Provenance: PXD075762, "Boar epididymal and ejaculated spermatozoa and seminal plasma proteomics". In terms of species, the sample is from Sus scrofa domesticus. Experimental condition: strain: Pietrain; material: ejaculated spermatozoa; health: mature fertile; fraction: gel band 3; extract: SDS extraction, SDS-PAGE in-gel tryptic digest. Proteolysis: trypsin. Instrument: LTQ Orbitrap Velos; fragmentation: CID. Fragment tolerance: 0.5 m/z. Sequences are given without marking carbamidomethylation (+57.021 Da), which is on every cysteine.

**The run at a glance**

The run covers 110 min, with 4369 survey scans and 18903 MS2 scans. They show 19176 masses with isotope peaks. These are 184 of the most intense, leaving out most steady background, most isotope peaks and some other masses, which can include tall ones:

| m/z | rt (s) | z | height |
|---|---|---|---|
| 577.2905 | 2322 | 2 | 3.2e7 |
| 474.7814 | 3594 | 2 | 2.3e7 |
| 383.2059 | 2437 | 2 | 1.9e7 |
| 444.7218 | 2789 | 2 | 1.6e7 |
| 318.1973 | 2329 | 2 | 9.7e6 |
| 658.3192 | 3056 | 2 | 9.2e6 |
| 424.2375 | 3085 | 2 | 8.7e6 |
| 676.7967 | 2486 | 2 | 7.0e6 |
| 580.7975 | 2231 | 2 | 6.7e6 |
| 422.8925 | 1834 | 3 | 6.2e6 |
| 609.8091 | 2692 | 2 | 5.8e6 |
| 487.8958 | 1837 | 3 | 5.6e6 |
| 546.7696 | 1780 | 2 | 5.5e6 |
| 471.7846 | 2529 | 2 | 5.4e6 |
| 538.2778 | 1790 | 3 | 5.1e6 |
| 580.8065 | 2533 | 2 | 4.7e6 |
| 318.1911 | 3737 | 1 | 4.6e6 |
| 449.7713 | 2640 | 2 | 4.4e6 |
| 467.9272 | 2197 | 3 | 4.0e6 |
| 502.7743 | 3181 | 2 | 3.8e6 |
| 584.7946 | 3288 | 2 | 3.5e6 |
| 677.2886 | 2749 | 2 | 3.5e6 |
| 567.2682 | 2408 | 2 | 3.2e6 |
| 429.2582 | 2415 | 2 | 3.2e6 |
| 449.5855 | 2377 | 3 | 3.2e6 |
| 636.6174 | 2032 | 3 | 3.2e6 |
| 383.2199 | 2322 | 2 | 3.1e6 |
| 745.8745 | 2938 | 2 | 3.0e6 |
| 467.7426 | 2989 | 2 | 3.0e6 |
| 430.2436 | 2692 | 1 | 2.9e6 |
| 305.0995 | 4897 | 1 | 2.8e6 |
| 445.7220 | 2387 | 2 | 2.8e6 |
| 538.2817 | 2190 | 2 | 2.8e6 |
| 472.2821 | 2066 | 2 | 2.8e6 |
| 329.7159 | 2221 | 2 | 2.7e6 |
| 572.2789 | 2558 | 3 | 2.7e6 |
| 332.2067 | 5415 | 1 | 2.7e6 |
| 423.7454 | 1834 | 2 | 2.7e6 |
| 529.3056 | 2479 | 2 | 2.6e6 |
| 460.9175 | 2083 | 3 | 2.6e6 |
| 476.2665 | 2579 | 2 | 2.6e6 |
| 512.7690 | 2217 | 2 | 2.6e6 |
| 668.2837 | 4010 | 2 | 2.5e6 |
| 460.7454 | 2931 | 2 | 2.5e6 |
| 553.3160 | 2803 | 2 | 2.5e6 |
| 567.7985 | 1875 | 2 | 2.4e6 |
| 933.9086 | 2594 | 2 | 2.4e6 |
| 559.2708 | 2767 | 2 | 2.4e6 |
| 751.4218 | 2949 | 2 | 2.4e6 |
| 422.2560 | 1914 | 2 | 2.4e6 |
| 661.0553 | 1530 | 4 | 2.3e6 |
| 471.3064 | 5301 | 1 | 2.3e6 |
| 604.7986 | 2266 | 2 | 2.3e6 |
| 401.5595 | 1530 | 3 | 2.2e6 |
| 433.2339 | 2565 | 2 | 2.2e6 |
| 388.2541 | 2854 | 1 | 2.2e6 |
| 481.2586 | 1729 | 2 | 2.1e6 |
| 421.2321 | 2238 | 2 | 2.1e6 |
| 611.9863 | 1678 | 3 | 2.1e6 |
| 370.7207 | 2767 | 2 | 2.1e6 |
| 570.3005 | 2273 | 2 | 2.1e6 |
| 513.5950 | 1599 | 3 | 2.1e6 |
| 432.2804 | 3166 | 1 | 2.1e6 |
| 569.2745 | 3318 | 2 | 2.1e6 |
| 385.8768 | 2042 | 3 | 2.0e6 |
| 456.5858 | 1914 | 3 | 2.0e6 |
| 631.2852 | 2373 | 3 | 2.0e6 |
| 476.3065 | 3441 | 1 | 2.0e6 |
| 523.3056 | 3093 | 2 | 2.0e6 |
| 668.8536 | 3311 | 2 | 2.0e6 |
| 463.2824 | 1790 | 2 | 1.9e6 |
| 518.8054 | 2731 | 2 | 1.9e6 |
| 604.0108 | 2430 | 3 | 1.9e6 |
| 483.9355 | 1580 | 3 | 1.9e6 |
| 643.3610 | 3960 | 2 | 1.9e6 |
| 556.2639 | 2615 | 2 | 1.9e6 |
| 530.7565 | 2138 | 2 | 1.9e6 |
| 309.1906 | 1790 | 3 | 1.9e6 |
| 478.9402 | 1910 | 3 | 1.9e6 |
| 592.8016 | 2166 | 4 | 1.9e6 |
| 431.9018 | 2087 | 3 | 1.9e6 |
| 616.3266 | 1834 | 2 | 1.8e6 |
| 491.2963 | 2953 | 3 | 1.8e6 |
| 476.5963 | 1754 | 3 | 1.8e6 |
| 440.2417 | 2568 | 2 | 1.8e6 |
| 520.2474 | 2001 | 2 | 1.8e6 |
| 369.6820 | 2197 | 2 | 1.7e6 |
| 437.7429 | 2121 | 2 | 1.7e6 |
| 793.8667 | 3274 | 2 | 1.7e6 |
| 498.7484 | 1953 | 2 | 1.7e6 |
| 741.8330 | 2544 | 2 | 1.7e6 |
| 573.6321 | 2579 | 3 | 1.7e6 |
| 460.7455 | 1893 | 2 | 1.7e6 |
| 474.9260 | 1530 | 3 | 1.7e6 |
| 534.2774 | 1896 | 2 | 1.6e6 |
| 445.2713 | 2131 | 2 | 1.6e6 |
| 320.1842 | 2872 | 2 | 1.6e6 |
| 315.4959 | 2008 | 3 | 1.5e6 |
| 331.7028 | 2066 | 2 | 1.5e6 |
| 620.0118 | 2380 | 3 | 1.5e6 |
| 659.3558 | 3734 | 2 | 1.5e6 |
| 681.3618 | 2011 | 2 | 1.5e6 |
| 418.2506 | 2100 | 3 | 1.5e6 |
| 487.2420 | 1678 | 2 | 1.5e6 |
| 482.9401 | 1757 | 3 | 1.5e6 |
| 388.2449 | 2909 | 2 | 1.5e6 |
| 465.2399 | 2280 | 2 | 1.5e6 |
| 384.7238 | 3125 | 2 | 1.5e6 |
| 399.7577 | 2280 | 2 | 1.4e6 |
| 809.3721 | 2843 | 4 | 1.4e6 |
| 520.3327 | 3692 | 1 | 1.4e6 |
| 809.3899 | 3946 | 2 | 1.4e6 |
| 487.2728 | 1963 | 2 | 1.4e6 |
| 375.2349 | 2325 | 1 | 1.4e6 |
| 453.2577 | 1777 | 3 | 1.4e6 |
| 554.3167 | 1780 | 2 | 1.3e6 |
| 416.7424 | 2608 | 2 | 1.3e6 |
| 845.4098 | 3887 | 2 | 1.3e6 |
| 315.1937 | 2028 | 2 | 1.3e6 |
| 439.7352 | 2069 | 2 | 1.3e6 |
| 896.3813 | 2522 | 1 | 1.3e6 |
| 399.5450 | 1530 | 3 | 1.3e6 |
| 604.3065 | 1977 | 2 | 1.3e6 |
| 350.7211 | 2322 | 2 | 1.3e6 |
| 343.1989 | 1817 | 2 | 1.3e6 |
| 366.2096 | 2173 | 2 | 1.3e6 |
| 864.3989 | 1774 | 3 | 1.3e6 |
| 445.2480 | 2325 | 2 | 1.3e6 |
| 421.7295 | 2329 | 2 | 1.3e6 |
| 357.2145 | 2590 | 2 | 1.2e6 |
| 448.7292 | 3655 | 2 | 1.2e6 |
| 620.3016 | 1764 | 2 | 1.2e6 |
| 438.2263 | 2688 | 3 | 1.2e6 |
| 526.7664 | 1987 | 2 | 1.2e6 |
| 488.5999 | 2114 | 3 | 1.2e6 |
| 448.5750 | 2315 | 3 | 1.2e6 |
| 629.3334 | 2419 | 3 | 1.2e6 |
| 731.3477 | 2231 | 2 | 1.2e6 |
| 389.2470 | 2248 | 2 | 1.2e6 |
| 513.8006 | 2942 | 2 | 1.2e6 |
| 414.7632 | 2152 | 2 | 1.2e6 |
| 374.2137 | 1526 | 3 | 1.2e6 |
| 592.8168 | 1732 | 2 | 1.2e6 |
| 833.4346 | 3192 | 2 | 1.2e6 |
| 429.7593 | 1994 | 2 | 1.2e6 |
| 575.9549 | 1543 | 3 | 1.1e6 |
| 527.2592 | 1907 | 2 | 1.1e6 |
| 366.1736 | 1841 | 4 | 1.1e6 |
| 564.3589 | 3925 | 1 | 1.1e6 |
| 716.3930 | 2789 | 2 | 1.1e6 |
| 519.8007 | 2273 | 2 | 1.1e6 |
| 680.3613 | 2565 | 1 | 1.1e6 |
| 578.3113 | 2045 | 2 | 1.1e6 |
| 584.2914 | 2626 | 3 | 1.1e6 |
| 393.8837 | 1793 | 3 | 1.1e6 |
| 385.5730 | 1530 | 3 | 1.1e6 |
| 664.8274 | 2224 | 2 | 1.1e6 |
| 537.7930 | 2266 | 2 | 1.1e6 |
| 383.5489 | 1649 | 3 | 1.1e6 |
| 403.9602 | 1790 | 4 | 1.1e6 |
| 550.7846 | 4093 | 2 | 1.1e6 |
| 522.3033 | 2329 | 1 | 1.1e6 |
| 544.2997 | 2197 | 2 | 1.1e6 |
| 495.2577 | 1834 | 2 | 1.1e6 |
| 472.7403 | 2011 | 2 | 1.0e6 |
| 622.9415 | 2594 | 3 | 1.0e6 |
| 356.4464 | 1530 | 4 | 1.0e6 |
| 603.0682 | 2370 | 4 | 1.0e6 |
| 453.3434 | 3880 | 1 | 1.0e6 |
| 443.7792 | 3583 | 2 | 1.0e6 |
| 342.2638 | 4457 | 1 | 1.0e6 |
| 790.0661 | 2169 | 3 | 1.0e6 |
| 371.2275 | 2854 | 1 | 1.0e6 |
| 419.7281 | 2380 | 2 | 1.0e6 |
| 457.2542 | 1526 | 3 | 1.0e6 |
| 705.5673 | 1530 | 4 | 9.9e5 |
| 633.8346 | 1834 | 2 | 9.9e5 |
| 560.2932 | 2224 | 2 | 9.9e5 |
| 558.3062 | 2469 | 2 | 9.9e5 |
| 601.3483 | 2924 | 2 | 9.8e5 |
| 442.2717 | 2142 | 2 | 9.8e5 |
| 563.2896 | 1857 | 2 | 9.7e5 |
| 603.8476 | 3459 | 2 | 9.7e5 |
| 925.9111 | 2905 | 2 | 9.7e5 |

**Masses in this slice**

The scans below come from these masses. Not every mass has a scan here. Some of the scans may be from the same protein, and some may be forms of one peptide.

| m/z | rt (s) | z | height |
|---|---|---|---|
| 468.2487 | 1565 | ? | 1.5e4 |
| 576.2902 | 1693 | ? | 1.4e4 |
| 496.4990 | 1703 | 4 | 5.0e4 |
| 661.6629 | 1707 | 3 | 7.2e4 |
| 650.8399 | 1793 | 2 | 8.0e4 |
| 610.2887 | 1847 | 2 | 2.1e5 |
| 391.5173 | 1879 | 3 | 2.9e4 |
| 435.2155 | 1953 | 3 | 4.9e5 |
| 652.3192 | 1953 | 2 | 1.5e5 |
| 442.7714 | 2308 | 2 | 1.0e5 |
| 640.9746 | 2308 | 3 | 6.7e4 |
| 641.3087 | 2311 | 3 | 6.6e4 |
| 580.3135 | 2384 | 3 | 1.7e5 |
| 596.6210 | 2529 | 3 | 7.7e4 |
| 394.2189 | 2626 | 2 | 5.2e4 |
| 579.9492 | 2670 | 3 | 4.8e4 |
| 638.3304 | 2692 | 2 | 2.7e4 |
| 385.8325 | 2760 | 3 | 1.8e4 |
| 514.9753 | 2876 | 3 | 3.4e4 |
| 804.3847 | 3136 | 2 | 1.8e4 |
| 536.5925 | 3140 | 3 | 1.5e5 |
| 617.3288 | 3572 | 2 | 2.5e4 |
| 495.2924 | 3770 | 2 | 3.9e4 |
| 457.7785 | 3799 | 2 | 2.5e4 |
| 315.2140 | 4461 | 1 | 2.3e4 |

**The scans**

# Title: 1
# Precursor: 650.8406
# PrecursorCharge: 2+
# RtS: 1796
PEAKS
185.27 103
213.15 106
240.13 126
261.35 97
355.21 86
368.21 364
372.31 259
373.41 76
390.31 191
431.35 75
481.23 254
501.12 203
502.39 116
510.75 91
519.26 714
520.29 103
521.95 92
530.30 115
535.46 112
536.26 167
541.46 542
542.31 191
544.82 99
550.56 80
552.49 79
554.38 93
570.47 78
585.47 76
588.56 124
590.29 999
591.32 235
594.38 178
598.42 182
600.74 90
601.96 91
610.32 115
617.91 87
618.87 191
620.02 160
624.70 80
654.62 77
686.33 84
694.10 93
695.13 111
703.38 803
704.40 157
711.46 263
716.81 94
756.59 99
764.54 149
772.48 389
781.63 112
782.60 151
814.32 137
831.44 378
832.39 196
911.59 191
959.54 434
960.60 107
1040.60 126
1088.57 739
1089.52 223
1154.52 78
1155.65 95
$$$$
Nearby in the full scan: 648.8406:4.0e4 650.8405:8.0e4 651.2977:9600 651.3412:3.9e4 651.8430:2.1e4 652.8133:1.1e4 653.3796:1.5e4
Interpretation: LVEQQLAEENK (0.99)
Interpreted peaks:
* 261.35 = y2
* 390.31 = y3
* 519.26 = y4
* 590.29 = y5
* 703.38 = y6
* 831.44 = y7
* 959.54 = y8
* 1088.57 = y9
* 544.82 = y9++
* 594.38 = y10++
* 213.15 = b2
* 598.42 = b5
* 711.46 = b6
* 782.60 = b7
* 911.59 = b8
* 1040.60 = b9
* 1154.52 = b10
* 585.47 = y10-H2O++
* 764.54 = b7-H2O
* 185.27 = a2
* 570.47 = a5
* 520.29 = y4 iso1
* 591.32 = y5 iso1
* 704.40 = y6 iso1
* 832.39 = y7 iso1
* 960.60 = y8 iso1
* 1089.52 = y9 iso1

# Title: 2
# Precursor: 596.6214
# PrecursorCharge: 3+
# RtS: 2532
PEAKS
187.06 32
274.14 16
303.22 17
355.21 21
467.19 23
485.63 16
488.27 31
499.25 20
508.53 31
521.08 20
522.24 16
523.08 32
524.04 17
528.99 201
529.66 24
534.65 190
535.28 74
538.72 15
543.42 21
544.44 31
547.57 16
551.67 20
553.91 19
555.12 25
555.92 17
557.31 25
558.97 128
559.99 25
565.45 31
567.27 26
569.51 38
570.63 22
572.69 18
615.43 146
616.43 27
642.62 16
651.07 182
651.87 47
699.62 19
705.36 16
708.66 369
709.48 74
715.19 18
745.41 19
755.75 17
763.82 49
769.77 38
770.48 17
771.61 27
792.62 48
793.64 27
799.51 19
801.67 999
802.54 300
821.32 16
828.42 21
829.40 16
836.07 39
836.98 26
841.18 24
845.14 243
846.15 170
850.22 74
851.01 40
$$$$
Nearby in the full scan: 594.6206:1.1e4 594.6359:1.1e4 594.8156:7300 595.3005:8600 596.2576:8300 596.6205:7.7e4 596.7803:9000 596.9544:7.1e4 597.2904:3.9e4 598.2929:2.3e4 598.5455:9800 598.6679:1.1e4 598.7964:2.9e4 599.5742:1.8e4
Interpretation: VSWDALTQTQAM(+15.99)HQR (0.99)
Interpreted peaks:
* 558.97 = y9++
* 615.43 = y10++
* 651.07 = y11++
* 708.66 = y12++
* 801.67 = y13++
* 534.65 = y13+++
* 845.14 = y14++
* 187.06 = b2
* 488.27 = b4
* 355.21 = b3-H2O
* 528.99 = y13-H2O+++ or y13-NH3+++

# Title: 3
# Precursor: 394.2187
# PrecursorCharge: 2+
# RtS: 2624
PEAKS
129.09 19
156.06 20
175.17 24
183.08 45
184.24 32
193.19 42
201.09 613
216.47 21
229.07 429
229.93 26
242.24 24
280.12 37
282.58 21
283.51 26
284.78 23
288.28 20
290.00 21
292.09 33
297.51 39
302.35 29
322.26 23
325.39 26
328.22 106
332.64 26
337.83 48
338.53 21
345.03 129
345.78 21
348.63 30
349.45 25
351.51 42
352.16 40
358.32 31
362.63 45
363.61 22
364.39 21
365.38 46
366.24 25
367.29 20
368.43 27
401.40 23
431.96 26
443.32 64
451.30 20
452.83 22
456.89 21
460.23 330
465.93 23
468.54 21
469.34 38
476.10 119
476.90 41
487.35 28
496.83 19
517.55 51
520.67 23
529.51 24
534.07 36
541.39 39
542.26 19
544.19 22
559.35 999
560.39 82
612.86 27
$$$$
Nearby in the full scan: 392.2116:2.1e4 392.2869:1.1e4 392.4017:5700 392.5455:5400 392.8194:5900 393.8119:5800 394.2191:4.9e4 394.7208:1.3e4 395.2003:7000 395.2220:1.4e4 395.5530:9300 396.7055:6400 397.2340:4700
Interpretation: VEVDAVR (0.85); alternatively other (0.15)
Interpreted peaks:
* 175.17 = y1
* 460.23 = y4
* 559.35 = y5
* 229.07 = b2
* 328.22 = b3
* 201.09 = a2
* 345.03 = y6++ or y3
* 560.39 = y5 iso1

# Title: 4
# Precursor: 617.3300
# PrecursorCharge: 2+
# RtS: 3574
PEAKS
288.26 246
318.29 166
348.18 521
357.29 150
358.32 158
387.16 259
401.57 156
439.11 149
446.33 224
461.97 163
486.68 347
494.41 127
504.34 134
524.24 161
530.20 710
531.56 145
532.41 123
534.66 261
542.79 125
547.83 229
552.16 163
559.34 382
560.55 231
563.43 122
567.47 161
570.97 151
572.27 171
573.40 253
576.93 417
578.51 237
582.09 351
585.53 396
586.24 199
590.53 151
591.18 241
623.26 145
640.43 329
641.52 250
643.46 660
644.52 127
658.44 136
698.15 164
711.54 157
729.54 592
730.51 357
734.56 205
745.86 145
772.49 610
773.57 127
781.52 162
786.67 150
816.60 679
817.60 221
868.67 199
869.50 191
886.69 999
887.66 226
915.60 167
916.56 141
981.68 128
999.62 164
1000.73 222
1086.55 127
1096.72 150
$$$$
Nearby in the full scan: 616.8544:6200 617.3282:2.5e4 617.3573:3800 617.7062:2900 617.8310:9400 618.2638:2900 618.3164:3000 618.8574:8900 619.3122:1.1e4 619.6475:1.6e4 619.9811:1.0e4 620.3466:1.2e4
Interpretation: M(+15.99)SLNELEILR (0.99)
Interpreted peaks:
* 288.26 = y2
* 530.20 = y4
* 643.46 = y5
* 772.49 = y6
* 886.69 = y7
* 999.62 = y8
* 1086.55 = y9
* 348.18 = b3
* 591.18 = b5
* 644.52 = y5 iso1
* 773.57 = y6 iso1
* 887.66 = y7 iso1

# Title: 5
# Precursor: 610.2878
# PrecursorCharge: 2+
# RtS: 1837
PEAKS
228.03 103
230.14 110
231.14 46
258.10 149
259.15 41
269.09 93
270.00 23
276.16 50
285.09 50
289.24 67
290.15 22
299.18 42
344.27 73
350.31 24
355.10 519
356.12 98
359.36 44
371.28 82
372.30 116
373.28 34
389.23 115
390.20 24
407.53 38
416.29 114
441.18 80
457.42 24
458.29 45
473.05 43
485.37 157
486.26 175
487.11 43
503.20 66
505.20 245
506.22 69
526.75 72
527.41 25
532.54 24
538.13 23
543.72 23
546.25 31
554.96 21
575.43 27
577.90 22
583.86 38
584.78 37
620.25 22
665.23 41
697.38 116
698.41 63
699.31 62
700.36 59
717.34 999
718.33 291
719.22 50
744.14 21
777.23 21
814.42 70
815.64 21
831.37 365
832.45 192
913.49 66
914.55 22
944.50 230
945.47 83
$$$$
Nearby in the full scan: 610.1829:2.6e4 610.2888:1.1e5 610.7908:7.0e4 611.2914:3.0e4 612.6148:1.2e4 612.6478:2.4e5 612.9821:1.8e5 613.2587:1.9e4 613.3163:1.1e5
Interpretation: QFINPDSENR (0.99)
Interpreted peaks:
* 289.24 = y2
* 505.20 = y4
* 620.25 = y5
* 717.34 = y6
* 831.37 = y7
* 416.29 = y7++
* 944.50 = y8
* 546.25 = y9++
* 276.16 = b2
* 389.23 = b3
* 503.20 = b4
* 814.42 = y7-NH3
* 258.10 = b2-H2O
* 371.28 = b3-H2O
* 372.30 = b3-NH3
* 485.37 = b4-H2O
* 486.26 = b4-NH3
* 697.38 = b6-H2O
* 913.49 = b8-H2O
* 373.28 = b3-NH3 iso1
* 390.20 = b3 iso1
* 487.11 = b4-NH3 iso1
* 506.22 = y4 iso1
* 718.33 = y6 iso1
* 832.45 = y7 iso1
* 945.47 = y8 iso1

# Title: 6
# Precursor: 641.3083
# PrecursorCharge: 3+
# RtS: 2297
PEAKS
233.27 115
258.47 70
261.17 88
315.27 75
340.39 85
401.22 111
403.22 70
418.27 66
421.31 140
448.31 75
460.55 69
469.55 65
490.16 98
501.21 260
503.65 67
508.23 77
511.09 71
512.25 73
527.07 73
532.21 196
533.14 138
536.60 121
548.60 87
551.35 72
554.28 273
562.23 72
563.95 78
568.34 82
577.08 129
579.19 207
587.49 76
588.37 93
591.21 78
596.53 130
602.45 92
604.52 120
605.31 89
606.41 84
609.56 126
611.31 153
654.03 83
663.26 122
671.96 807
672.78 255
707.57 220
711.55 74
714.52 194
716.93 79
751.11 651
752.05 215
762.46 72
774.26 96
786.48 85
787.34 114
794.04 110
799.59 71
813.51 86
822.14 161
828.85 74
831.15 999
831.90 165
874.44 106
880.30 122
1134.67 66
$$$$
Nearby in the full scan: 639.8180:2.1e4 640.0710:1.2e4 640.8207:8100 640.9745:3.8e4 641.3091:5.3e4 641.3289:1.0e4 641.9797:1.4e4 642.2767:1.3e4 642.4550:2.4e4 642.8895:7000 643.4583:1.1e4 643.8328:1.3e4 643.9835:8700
Interpretation: LFCSAPGKWSSAPPQCK picked at isotope +1 (0.99)
Interpreted peaks:
* 532.21 = y4
* 315.27 = y5++
* 787.34 = y7
* 874.44 = y8
* 671.96 = y12++
* 448.31 = y12+++
* 707.57 = y13++
* 751.11 = y14++
* 501.21 = y14+++
* 831.15 = y15++
* 261.17 = b2
* 421.31 = b3
* 508.23 = b4
* 579.19 = b5
* 1134.67 = b10
* 418.27 = y3-NH3
* 403.22 = b3-H2O
* 490.16 = b4-H2O
* 602.45 = b11-H2O++
* 233.27 = a2
* 611.31 = b11++ or y5-H2O

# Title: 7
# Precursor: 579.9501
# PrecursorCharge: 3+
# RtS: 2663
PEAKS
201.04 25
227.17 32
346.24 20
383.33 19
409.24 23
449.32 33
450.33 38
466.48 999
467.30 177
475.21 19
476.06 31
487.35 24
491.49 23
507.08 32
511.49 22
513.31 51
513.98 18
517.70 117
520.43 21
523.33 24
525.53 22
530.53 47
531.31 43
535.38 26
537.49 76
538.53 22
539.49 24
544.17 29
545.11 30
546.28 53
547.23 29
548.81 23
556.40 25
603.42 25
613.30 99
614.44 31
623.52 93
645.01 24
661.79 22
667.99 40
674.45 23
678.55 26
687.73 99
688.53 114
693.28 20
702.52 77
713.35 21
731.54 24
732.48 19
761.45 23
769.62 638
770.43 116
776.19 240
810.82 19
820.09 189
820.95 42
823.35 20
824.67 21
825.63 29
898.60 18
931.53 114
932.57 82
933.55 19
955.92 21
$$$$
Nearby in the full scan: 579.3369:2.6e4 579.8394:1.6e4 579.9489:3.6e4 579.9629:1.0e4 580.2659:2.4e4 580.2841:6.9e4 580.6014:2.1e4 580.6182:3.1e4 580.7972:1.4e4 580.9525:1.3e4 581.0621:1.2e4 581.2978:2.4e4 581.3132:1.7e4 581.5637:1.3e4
Interpretation: VTYENAYGQFVGPHR (0.99)
Interpreted peaks:
* 409.24 = y3
* 466.48 = y4
* 623.52 = y11++
* 687.73 = y12++
* 769.62 = y13++
* 820.09 = y14++
* 201.04 = b2
* 467.30 = y4 iso1

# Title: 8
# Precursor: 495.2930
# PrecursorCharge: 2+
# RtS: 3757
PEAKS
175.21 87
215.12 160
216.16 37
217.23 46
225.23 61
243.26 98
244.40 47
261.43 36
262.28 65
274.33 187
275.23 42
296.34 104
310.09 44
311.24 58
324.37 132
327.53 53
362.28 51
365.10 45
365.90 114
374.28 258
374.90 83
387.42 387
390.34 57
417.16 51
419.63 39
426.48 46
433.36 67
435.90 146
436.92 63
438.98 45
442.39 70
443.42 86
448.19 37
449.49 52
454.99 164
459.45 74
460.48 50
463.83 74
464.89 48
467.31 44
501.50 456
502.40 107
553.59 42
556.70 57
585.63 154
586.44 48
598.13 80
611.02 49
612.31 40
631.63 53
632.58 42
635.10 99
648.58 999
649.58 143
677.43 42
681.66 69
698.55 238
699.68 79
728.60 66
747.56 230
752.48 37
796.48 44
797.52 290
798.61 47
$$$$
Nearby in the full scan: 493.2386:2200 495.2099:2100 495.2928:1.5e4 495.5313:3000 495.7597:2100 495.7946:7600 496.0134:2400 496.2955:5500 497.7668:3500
Interpretation: ELVFNLVR (0.99)
Interpreted peaks:
* 175.21 = y1
* 274.33 = y2
* 387.42 = y3
* 501.50 = y4
* 648.58 = y5
* 747.56 = y6
* 374.28 = y6++
* 243.26 = b2
* 225.23 = b2-H2O
* 324.37 = b3-H2O
* 698.55 = b6-H2O
* 797.52 = b7-H2O
* 502.40 = y4 iso1
* 649.58 = y5 iso1
* 699.68 = b6-H2O iso1

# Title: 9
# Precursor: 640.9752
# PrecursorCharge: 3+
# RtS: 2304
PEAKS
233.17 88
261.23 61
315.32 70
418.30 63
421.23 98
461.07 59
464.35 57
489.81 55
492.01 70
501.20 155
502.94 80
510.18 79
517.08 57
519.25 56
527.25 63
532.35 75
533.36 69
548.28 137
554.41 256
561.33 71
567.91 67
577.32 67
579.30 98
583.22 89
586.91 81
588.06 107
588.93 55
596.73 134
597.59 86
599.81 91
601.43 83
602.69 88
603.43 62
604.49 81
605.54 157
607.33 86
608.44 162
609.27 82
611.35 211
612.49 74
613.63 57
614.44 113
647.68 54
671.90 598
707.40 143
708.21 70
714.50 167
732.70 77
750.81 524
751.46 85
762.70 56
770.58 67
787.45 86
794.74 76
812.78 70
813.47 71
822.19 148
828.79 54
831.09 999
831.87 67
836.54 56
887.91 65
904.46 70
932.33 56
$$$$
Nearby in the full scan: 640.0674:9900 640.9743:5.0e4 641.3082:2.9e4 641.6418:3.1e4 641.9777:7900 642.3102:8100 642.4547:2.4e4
Interpretation: LFCSAPGKWSSAPPQCK (0.99)
Interpreted peaks:
* 532.35 = y4
* 787.45 = y7
* 671.90 = y12++
* 707.40 = y13++
* 750.81 = y14++
* 501.20 = y14+++
* 831.09 = y15++
* 554.41 = y15+++
* 904.46 = y16++
* 261.23 = b2
* 421.23 = b3
* 579.30 = b5
* 567.91 = b10++
* 887.91 = b16++
* 614.44 = y11-H2O++
* 561.33 = b5-H2O
* 233.17 = a2
* 611.35 = b11++ or y5-H2O

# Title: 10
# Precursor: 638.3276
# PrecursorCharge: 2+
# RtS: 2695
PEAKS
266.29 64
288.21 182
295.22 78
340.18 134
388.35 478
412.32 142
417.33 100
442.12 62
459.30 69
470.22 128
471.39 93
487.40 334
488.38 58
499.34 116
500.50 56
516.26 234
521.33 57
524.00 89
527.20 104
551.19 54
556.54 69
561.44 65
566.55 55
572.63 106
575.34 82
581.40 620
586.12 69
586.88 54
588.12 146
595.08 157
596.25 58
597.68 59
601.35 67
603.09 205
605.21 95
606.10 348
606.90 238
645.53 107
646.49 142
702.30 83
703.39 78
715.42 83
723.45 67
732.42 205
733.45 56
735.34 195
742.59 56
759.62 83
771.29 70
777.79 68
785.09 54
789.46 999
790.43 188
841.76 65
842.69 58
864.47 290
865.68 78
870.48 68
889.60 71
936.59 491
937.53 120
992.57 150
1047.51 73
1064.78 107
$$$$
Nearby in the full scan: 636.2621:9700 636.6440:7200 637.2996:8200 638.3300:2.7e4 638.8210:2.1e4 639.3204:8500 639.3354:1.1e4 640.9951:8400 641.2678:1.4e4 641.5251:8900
Interpretation: GGPFKGEWEIR (0.98)
Interpreted peaks:
* 288.21 = y2
* 417.33 = y3
* 732.42 = y5
* 789.46 = y6
* 1064.78 = y8
* 581.40 = y9++
* 487.40 = b5
* 715.42 = y5-NH3
* 771.29 = y6-H2O
* 1047.51 = y8-NH3
* 470.22 = b5-NH3
* 527.20 = b6-NH3
* 488.38 = b5 iso1
* 733.45 = y5 iso1
* 790.43 = y6 iso1

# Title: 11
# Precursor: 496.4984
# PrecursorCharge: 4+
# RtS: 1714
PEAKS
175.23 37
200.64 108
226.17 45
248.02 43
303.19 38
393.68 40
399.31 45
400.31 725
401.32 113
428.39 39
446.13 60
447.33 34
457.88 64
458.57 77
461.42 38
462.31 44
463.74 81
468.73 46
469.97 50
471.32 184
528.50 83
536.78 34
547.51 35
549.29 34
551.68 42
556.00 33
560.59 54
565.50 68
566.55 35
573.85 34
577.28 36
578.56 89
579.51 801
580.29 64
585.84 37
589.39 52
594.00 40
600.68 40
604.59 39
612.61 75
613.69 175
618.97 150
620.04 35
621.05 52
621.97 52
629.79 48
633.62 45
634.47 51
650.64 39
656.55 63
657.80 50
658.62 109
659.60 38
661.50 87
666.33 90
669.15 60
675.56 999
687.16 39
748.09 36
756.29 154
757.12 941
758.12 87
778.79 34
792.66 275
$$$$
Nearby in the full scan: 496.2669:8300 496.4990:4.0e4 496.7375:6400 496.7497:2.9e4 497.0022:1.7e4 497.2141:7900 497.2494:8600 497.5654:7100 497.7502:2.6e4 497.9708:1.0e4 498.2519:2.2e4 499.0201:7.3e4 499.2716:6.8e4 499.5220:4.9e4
Interpretation: SCPKPTIEHGEIYAPQR (0.99)
Interpreted peaks:
* 175.23 = y1
* 303.19 = y2
* 400.31 = y3
* 200.64 = y3++
* 471.32 = y4
* 634.47 = y5
* 579.51 = y15+++
* 248.02 = b2
* 618.97 = b11++
* 675.56 = b12++
* 757.12 = b13++
* 792.66 = b14++
* 666.33 = b12-H2O++
* 756.29 = y13++ or a7
* 401.32 = y3 iso1

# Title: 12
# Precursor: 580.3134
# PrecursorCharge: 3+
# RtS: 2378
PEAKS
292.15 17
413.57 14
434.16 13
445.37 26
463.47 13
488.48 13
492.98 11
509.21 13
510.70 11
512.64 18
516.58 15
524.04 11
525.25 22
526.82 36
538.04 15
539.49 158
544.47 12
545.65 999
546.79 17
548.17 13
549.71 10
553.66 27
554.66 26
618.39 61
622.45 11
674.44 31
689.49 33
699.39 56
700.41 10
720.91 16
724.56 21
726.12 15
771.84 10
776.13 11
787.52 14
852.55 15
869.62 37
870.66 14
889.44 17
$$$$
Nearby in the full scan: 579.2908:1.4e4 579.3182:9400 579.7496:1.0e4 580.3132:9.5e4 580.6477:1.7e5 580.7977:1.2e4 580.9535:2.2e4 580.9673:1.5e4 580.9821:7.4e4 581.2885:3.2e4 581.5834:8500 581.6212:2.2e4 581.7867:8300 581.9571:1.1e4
Interpretation: MSSNETSVLKFAIRR (0.25); alternatively other (0.75)
Interpreted peaks:
* 545.65 = y9++
* 539.49 = b10++

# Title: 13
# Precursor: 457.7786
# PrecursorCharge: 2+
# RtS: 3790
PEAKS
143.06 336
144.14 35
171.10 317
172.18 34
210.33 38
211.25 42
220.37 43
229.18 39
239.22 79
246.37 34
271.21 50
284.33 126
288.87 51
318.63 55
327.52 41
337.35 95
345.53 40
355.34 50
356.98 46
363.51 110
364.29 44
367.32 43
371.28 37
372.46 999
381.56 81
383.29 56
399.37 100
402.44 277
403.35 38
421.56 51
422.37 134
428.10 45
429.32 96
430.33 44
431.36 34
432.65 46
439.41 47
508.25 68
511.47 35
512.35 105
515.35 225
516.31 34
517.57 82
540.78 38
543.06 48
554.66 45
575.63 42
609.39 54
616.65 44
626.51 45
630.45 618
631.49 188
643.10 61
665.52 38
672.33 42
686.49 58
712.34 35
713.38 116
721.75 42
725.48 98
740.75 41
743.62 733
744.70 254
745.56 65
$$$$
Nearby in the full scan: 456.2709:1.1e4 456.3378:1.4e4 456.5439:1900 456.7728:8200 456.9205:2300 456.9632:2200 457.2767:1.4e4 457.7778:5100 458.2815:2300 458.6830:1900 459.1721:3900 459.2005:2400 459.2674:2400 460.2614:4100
Interpretation: GILDLNLR picked at isotope +1 (0.99)
Interpreted peaks:
* 402.44 = y3
* 515.35 = y4
* 630.45 = y5
* 743.62 = y6
* 372.46 = y6++
* 171.10 = b2
* 284.33 = b3
* 399.37 = b4
* 512.35 = b5
* 626.51 = b6
* 725.48 = y6-H2O
* 363.51 = y6-H2O++
* 609.39 = b6-NH3
* 143.06 = a2
* 403.35 = y3 iso1
* 516.31 = y4 iso1
* 631.49 = y5 iso1
* 744.70 = y6 iso1

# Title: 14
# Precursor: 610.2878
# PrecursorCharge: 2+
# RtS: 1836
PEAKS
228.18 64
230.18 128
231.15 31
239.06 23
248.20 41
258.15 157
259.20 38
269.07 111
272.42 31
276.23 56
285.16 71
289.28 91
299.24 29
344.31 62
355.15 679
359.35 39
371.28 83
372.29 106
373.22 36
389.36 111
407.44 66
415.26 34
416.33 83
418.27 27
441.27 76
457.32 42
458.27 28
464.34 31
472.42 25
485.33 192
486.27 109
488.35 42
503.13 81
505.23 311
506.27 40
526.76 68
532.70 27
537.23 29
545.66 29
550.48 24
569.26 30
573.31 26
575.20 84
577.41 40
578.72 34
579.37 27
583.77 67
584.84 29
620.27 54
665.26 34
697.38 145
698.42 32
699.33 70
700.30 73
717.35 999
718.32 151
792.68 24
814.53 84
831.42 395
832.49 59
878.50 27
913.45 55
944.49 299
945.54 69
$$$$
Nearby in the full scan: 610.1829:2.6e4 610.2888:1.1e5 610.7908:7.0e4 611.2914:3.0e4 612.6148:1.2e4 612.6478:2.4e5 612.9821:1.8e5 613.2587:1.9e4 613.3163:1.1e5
Same precursor as scan 5 and at about the same time. The peaks in common include that scan's b3, y2, y4, y5, y6, y7, y7++ and y8.
Interpretation: QFINPDSENR (0.99)
Interpreted peaks:
* 289.28 = y2
* 418.27 = y3
* 505.23 = y4
* 620.27 = y5
* 717.35 = y6
* 831.42 = y7
* 416.33 = y7++
* 944.49 = y8
* 276.23 = b2
* 389.36 = b3
* 488.35 = y4-NH3
* 699.33 = y6-H2O
* 700.30 = y6-NH3
* 258.15 = b2-H2O
* 371.28 = b3-H2O
* 372.29 = b3-NH3
* 485.33 = b4-H2O
* 697.38 = b6-H2O
* 913.45 = b8-H2O
* 248.20 = a2
* 373.22 = b3-NH3 iso1
* 506.27 = y4 iso1
* 718.32 = y6 iso1
* 832.49 = y7 iso1
* 945.54 = y8 iso1

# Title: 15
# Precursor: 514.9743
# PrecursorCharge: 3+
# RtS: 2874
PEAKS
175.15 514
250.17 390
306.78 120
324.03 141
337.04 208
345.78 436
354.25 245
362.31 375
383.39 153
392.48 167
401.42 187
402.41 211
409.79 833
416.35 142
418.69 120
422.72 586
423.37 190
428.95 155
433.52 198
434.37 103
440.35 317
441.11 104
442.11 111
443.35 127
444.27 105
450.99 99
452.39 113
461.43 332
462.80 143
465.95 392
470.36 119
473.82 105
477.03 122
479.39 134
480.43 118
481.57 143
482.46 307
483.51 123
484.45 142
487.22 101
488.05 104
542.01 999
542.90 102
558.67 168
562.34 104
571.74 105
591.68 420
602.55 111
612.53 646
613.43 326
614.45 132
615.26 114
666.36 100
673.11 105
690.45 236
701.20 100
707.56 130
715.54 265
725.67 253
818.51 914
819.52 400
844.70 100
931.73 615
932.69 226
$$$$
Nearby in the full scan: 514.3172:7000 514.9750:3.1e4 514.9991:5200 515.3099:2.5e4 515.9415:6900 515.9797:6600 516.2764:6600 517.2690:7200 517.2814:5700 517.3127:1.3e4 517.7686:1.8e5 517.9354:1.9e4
Interpretation: (-17.03)-QIHVTQQLLPVKR (0.99)
Interpreted peaks:
* 175.15 = y1
* 402.41 = y3
* 612.53 = y5
* 725.67 = y6
* 542.01 = y9++
* 591.68 = y10++
* 440.35 = y11+++
* 362.31 = b3
* 461.43 = b4
* 562.34 = b5
* 690.45 = b6
* 345.78 = b6++
* 818.51 = b7
* 409.79 = b7++
* 931.73 = b8
* 571.74 = b10++
* 443.35 = b4-H2O
* 613.43 = y5 iso1
* 819.52 = b7 iso1
* 932.69 = b8 iso1

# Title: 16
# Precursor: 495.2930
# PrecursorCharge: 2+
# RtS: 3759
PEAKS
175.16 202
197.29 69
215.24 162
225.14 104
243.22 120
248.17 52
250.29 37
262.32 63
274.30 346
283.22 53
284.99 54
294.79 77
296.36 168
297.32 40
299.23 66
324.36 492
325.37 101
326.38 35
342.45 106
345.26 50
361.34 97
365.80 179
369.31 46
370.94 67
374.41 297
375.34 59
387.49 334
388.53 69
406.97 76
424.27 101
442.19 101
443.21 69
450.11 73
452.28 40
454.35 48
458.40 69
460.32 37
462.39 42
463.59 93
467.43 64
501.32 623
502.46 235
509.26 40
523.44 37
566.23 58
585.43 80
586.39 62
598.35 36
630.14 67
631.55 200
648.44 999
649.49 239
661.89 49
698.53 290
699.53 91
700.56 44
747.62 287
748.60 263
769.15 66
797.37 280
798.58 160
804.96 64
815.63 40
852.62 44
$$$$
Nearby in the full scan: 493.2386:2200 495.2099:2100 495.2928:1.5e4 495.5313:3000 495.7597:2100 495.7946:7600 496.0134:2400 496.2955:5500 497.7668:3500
The same precursor as scan 8 and at about the same time. Shared peaks include that scan's b2, y1, y2, y3, y4, y5, y6 and y6++.
Interpretation: ELVFNLVR (0.99)
Interpreted peaks:
* 175.16 = y1
* 274.30 = y2
* 387.49 = y3
* 501.32 = y4
* 648.44 = y5
* 747.62 = y6
* 374.41 = y6++
* 243.22 = b2
* 342.45 = b3
* 815.63 = b7
* 369.31 = y3-H2O
* 225.14 = b2-H2O
* 324.36 = b3-H2O
* 585.43 = b5-H2O
* 698.53 = b6-H2O
* 215.24 = a2
* 388.53 = y3 iso1
* 502.46 = y4 iso1
* 649.49 = y5 iso1
* 699.53 = b6-H2O iso1

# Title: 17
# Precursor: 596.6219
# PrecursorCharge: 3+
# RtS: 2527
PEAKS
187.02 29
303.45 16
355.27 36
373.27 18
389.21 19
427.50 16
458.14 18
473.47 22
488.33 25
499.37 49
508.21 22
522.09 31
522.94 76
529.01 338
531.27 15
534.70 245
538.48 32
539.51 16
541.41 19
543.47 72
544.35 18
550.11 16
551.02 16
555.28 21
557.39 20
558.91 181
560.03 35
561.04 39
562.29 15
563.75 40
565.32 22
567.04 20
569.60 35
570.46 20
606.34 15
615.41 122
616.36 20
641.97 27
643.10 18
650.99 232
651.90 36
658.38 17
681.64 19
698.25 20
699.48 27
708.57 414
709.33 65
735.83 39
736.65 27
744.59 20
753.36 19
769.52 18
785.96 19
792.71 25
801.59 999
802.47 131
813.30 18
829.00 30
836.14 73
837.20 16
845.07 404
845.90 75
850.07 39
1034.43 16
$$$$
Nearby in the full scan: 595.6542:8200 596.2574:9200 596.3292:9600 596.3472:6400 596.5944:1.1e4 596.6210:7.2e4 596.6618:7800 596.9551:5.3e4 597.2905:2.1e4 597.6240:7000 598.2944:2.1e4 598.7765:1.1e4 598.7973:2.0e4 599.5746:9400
The same precursor as scan 2 and at about the same time. Shared peaks include scan 2's b4, y9++, y10++, y11++, y12++, y13++, y13+++ and y14++.
Interpretation: VSWDALTQTQAM(+15.99)HQR (0.99)
Interpreted peaks:
* 508.21 = y8++
* 558.91 = y9++
* 615.41 = y10++
* 650.99 = y11++
* 708.57 = y12++
* 801.59 = y13++
* 534.70 = y13+++
* 845.07 = y14++
* 187.02 = b2
* 488.33 = b4
* 355.27 = b3-H2O

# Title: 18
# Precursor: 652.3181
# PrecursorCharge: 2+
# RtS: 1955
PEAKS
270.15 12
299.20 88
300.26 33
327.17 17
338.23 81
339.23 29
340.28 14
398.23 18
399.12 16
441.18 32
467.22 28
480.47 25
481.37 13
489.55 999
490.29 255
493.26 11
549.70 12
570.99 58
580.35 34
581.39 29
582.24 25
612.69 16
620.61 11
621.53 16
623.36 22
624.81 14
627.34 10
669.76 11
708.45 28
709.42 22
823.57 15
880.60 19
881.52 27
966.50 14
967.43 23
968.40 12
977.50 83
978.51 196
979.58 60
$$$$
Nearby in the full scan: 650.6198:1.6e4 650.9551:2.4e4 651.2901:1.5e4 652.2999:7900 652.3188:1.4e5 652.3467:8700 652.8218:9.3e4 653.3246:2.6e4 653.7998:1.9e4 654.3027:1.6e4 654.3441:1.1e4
Interpretation: YYPGDKIEYR (0.99)
Interpreted peaks:
* 338.23 = y2
* 467.22 = y3
* 580.35 = y4
* 708.45 = y5
* 977.50 = y8
* 489.55 = y8++
* 570.99 = y9++
* 966.50 = b8
* 480.47 = y8-H2O++
* 299.20 = a2

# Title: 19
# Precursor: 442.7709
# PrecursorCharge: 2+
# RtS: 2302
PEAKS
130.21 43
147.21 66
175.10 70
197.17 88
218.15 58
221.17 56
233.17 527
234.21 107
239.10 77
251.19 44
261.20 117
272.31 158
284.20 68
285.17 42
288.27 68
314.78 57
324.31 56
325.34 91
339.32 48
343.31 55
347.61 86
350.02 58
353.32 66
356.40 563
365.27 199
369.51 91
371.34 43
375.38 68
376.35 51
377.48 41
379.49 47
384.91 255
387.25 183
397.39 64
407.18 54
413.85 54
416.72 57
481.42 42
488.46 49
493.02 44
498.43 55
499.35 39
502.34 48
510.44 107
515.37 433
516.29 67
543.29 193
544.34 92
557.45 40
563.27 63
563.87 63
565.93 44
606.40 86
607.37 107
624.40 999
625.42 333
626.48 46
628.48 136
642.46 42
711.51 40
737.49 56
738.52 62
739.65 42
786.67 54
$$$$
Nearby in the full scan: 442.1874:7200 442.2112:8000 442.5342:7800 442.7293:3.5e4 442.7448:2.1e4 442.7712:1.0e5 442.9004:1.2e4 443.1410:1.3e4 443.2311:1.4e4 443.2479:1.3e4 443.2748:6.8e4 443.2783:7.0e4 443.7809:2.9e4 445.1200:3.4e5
Interpretation: FINLLHK (0.99)
Interpreted peaks:
* 147.21 = y1
* 284.20 = y2
* 397.39 = y3
* 510.44 = y4
* 624.40 = y5
* 737.49 = y6
* 369.51 = y6++
* 261.20 = b2
* 488.46 = b4
* 738.52 = b6
* 130.21 = y1-NH3
* 606.40 = y5-H2O
* 607.37 = y5-NH3
* 233.17 = a2
* 625.42 = y5 iso1

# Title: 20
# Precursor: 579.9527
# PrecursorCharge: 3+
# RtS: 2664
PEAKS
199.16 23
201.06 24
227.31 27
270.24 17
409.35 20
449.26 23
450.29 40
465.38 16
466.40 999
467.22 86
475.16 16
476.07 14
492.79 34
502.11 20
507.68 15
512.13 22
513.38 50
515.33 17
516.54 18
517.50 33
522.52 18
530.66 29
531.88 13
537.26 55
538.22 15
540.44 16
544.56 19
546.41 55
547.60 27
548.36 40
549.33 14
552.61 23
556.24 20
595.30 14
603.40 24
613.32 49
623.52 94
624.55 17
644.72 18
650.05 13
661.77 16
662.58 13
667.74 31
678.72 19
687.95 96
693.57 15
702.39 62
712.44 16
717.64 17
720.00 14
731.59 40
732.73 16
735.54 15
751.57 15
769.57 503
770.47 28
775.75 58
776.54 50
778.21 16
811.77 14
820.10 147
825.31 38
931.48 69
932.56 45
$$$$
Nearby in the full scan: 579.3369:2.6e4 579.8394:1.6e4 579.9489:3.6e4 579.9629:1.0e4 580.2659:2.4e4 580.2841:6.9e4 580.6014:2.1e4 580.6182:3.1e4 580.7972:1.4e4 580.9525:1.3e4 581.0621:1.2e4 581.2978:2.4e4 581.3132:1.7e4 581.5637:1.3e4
The same precursor as scan 7 and at about the same time. Shared peaks include scan 7's b2, y3, y4, y11++, y12++, y13++ and y14++.
Interpretation: VTYENAYGQFVGPHR (0.90)
Interpreted peaks:
* 409.35 = y3
* 466.40 = y4
* 623.52 = y11++
* 687.95 = y12++
* 769.57 = y13++
* 820.10 = y14++
* 201.06 = b2
* 548.36 = y5-NH3
* 467.22 = y4 iso1
* 549.33 = y5-NH3 iso1

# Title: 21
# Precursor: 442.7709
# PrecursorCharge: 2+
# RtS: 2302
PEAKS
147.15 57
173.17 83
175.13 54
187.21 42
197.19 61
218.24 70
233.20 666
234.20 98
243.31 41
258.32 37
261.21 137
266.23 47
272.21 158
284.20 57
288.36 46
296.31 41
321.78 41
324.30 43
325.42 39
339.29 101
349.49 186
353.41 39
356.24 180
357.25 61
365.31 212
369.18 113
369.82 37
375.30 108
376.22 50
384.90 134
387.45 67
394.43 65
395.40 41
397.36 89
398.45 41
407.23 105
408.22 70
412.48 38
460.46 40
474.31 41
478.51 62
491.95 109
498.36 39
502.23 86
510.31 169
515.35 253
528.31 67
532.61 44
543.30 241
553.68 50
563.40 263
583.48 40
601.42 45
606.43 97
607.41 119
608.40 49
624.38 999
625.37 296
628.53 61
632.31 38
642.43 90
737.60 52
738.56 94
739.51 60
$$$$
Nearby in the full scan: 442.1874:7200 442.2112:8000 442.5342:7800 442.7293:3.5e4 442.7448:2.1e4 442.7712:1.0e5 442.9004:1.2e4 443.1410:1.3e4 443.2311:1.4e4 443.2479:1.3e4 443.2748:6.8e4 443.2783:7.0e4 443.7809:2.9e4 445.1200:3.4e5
Same precursor as scan 19 and at about the same time. Recurring here: that scan's b2, b6, y1, y2, y3, y4, y5 and y6.
Interpretation: FINLLHK (0.99)
Interpreted peaks:
* 147.15 = y1
* 284.20 = y2
* 397.36 = y3
* 510.31 = y4
* 624.38 = y5
* 737.60 = y6
* 261.21 = b2
* 375.30 = b3
* 601.42 = b5
* 738.56 = b6
* 266.23 = y2-H2O
* 607.41 = y5-NH3
* 243.31 = b2-H2O
* 583.48 = b5-H2O
* 233.20 = a2
* 608.40 = y5-NH3 iso1
* 625.37 = y5 iso1

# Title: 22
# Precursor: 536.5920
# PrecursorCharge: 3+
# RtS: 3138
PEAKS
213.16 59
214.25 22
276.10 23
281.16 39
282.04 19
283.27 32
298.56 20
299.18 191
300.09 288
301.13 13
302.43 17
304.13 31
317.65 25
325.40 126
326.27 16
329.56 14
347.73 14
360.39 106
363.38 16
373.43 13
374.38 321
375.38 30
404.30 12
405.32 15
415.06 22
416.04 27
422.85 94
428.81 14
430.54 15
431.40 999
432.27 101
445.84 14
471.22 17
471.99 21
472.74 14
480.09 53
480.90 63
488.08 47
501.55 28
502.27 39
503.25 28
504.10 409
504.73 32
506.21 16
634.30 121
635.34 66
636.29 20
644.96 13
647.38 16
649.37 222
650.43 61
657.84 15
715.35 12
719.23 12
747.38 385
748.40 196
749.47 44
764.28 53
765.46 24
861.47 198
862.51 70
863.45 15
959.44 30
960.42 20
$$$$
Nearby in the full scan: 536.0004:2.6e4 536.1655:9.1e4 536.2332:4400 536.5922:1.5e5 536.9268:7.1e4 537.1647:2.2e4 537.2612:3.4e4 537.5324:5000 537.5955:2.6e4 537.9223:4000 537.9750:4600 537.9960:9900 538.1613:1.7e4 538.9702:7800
Interpretation: CRPGYLPDPFETR (0.99)
Interpreted peaks:
* 276.10 = y2
* 649.37 = y5
* 325.40 = y5++
* 764.28 = y6
* 861.47 = y7
* 431.40 = y7++
* 634.30 = b5
* 317.65 = b5++
* 747.38 = b6
* 374.38 = b6++
* 422.85 = b7++
* 959.44 = b8
* 299.18 = b2-H2O
* 300.09 = b2-NH3
* 635.34 = b5 iso1
* 650.43 = y5 iso1
* 748.40 = b6 iso1
* 765.46 = y6 iso1
* 862.51 = y7 iso1
* 960.42 = b8 iso1

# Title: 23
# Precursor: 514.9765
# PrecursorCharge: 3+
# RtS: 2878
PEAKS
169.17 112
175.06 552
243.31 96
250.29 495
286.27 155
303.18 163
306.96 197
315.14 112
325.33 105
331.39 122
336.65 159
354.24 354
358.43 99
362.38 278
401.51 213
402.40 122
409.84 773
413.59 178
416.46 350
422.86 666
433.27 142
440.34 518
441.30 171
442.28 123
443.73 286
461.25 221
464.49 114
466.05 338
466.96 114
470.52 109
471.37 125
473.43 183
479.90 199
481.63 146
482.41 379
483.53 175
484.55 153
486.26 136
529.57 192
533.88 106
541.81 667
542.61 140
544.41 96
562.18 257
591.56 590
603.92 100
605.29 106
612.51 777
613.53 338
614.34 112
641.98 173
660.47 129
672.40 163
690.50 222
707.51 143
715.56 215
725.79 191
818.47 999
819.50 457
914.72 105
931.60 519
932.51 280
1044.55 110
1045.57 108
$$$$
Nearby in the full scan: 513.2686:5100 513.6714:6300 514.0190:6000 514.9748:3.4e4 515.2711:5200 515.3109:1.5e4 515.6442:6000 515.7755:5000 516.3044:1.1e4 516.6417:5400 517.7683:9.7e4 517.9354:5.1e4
Same precursor as scan 15 and at about the same time. The peaks in common include scan 15's b7, b7++, b8, y1, y5, y9++, y10++ and y11+++.
Interpretation: (-17.03)-QIHVTQQLLPVKR (0.99)
Interpreted peaks:
* 175.06 = y1
* 303.18 = y2
* 250.29 = y4++
* 612.51 = y5
* 306.96 = y5++
* 541.81 = y9++
* 591.56 = y10++
* 440.34 = y11+++
* 362.38 = b3
* 461.25 = b4
* 690.50 = b6
* 818.47 = b7
* 409.84 = b7++
* 931.60 = b8
* 1044.55 = b9
* 286.27 = y2-NH3
* 544.41 = b5-H2O
* 613.53 = y5 iso1
* 819.50 = b7 iso1
* 932.51 = b8 iso1

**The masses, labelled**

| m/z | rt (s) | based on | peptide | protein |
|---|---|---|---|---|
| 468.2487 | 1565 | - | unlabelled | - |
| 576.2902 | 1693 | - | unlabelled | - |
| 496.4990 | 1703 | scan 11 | SCPKPTIEHGEIYAPQR | Membrane cofactor protein (A0A8D1VQH9) |
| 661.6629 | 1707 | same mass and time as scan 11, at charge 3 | SCPKPTIEHGEIYAPQR | Membrane cofactor protein (A0A8D1VQH9) |
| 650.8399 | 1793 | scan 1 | LVEQQLAEENK | Coiled-coil domain containing 146 (A0A4X1VB77) |
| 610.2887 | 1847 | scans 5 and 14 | QFINPDSENR | Coiled-coil domain containing 146 (A0A4X1VB77) |
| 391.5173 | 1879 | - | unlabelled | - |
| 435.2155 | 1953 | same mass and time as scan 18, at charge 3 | YYPGDKIEYR | Membrane cofactor protein (A0A8D1VQH9) |
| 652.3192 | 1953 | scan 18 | YYPGDKIEYR | Membrane cofactor protein (A0A8D1VQH9) |
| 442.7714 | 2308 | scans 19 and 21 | FINLLHK | Coiled-coil domain containing 146 (A0A4X1VB77) |
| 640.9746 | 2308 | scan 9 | LFCSAPGKWSSAPPQCK | Membrane cofactor protein (A0A8D1VQH9) |
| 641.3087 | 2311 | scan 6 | LFCSAPGKWSSAPPQCK picked at isotope +1 | Membrane cofactor protein (A0A8D1VQH9) |
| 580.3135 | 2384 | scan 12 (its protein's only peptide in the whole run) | MSSNETSVLKFAIRR (only a guess) | Contactin-6 (A0A8D1BS36), if the peptide is right (rests on one peptide) |
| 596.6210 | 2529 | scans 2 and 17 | VSWDALTQTQAM(+15.99)HQR | Coiled-coil domain containing 146 (A0A4X1VB77) |
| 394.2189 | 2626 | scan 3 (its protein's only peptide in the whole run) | VEVDAVR | Cytoplasmic 60S subunit biogenesis factor ZNF622 (A0A8D1ZF90) (rests on one peptide) |
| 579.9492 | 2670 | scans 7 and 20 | VTYENAYGQFVGPHR | TXNRD1 |
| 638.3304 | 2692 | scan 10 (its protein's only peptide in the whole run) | GGPFKGEWEIR | N-acylglucosamine 2-epimerase (A0A8D0W7C0) (rests on one peptide) |
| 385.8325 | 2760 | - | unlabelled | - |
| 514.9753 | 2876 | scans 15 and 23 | (-17.03)-QIHVTQQLLPVKR | Coiled-coil domain containing 146 (A0A4X1VB77) |
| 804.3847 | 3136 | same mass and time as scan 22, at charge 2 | CRPGYLPDPFETR | Membrane cofactor protein (A0A8D1VQH9) |
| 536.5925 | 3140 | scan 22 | CRPGYLPDPFETR | Membrane cofactor protein (A0A8D1VQH9) |
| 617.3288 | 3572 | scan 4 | M(+15.99)SLNELEILR | Coiled-coil domain containing 146 (A0A4X1VB77) |
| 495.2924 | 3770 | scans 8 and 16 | ELVFNLVR | Coiled-coil domain containing 146 (A0A4X1VB77) |
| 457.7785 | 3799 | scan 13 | GILDLNLR picked at isotope +1 | Coiled-coil domain containing 146 (A0A4X1VB77) |
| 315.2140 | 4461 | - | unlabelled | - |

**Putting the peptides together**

- Scans 1, 2, 4, 5, 8, 13, 14, 15, 16, 17, 19, 21 and 23: 8 peptides of Coiled-coil domain containing 146 (A0A4X1VB77). These scans cover residues 330-337, 373-387, 433-443, 453-460, 528-534, 548-557, 692-704 and 730-739 of its 955 residues.
- Scans 6, 9, 11, 18 and 22: 4 peptides of Membrane cofactor protein (LOC100736569, A0A8D1VQH9). These scans cover residues 63-85, 106-122 and 215-231 of its 428 residues.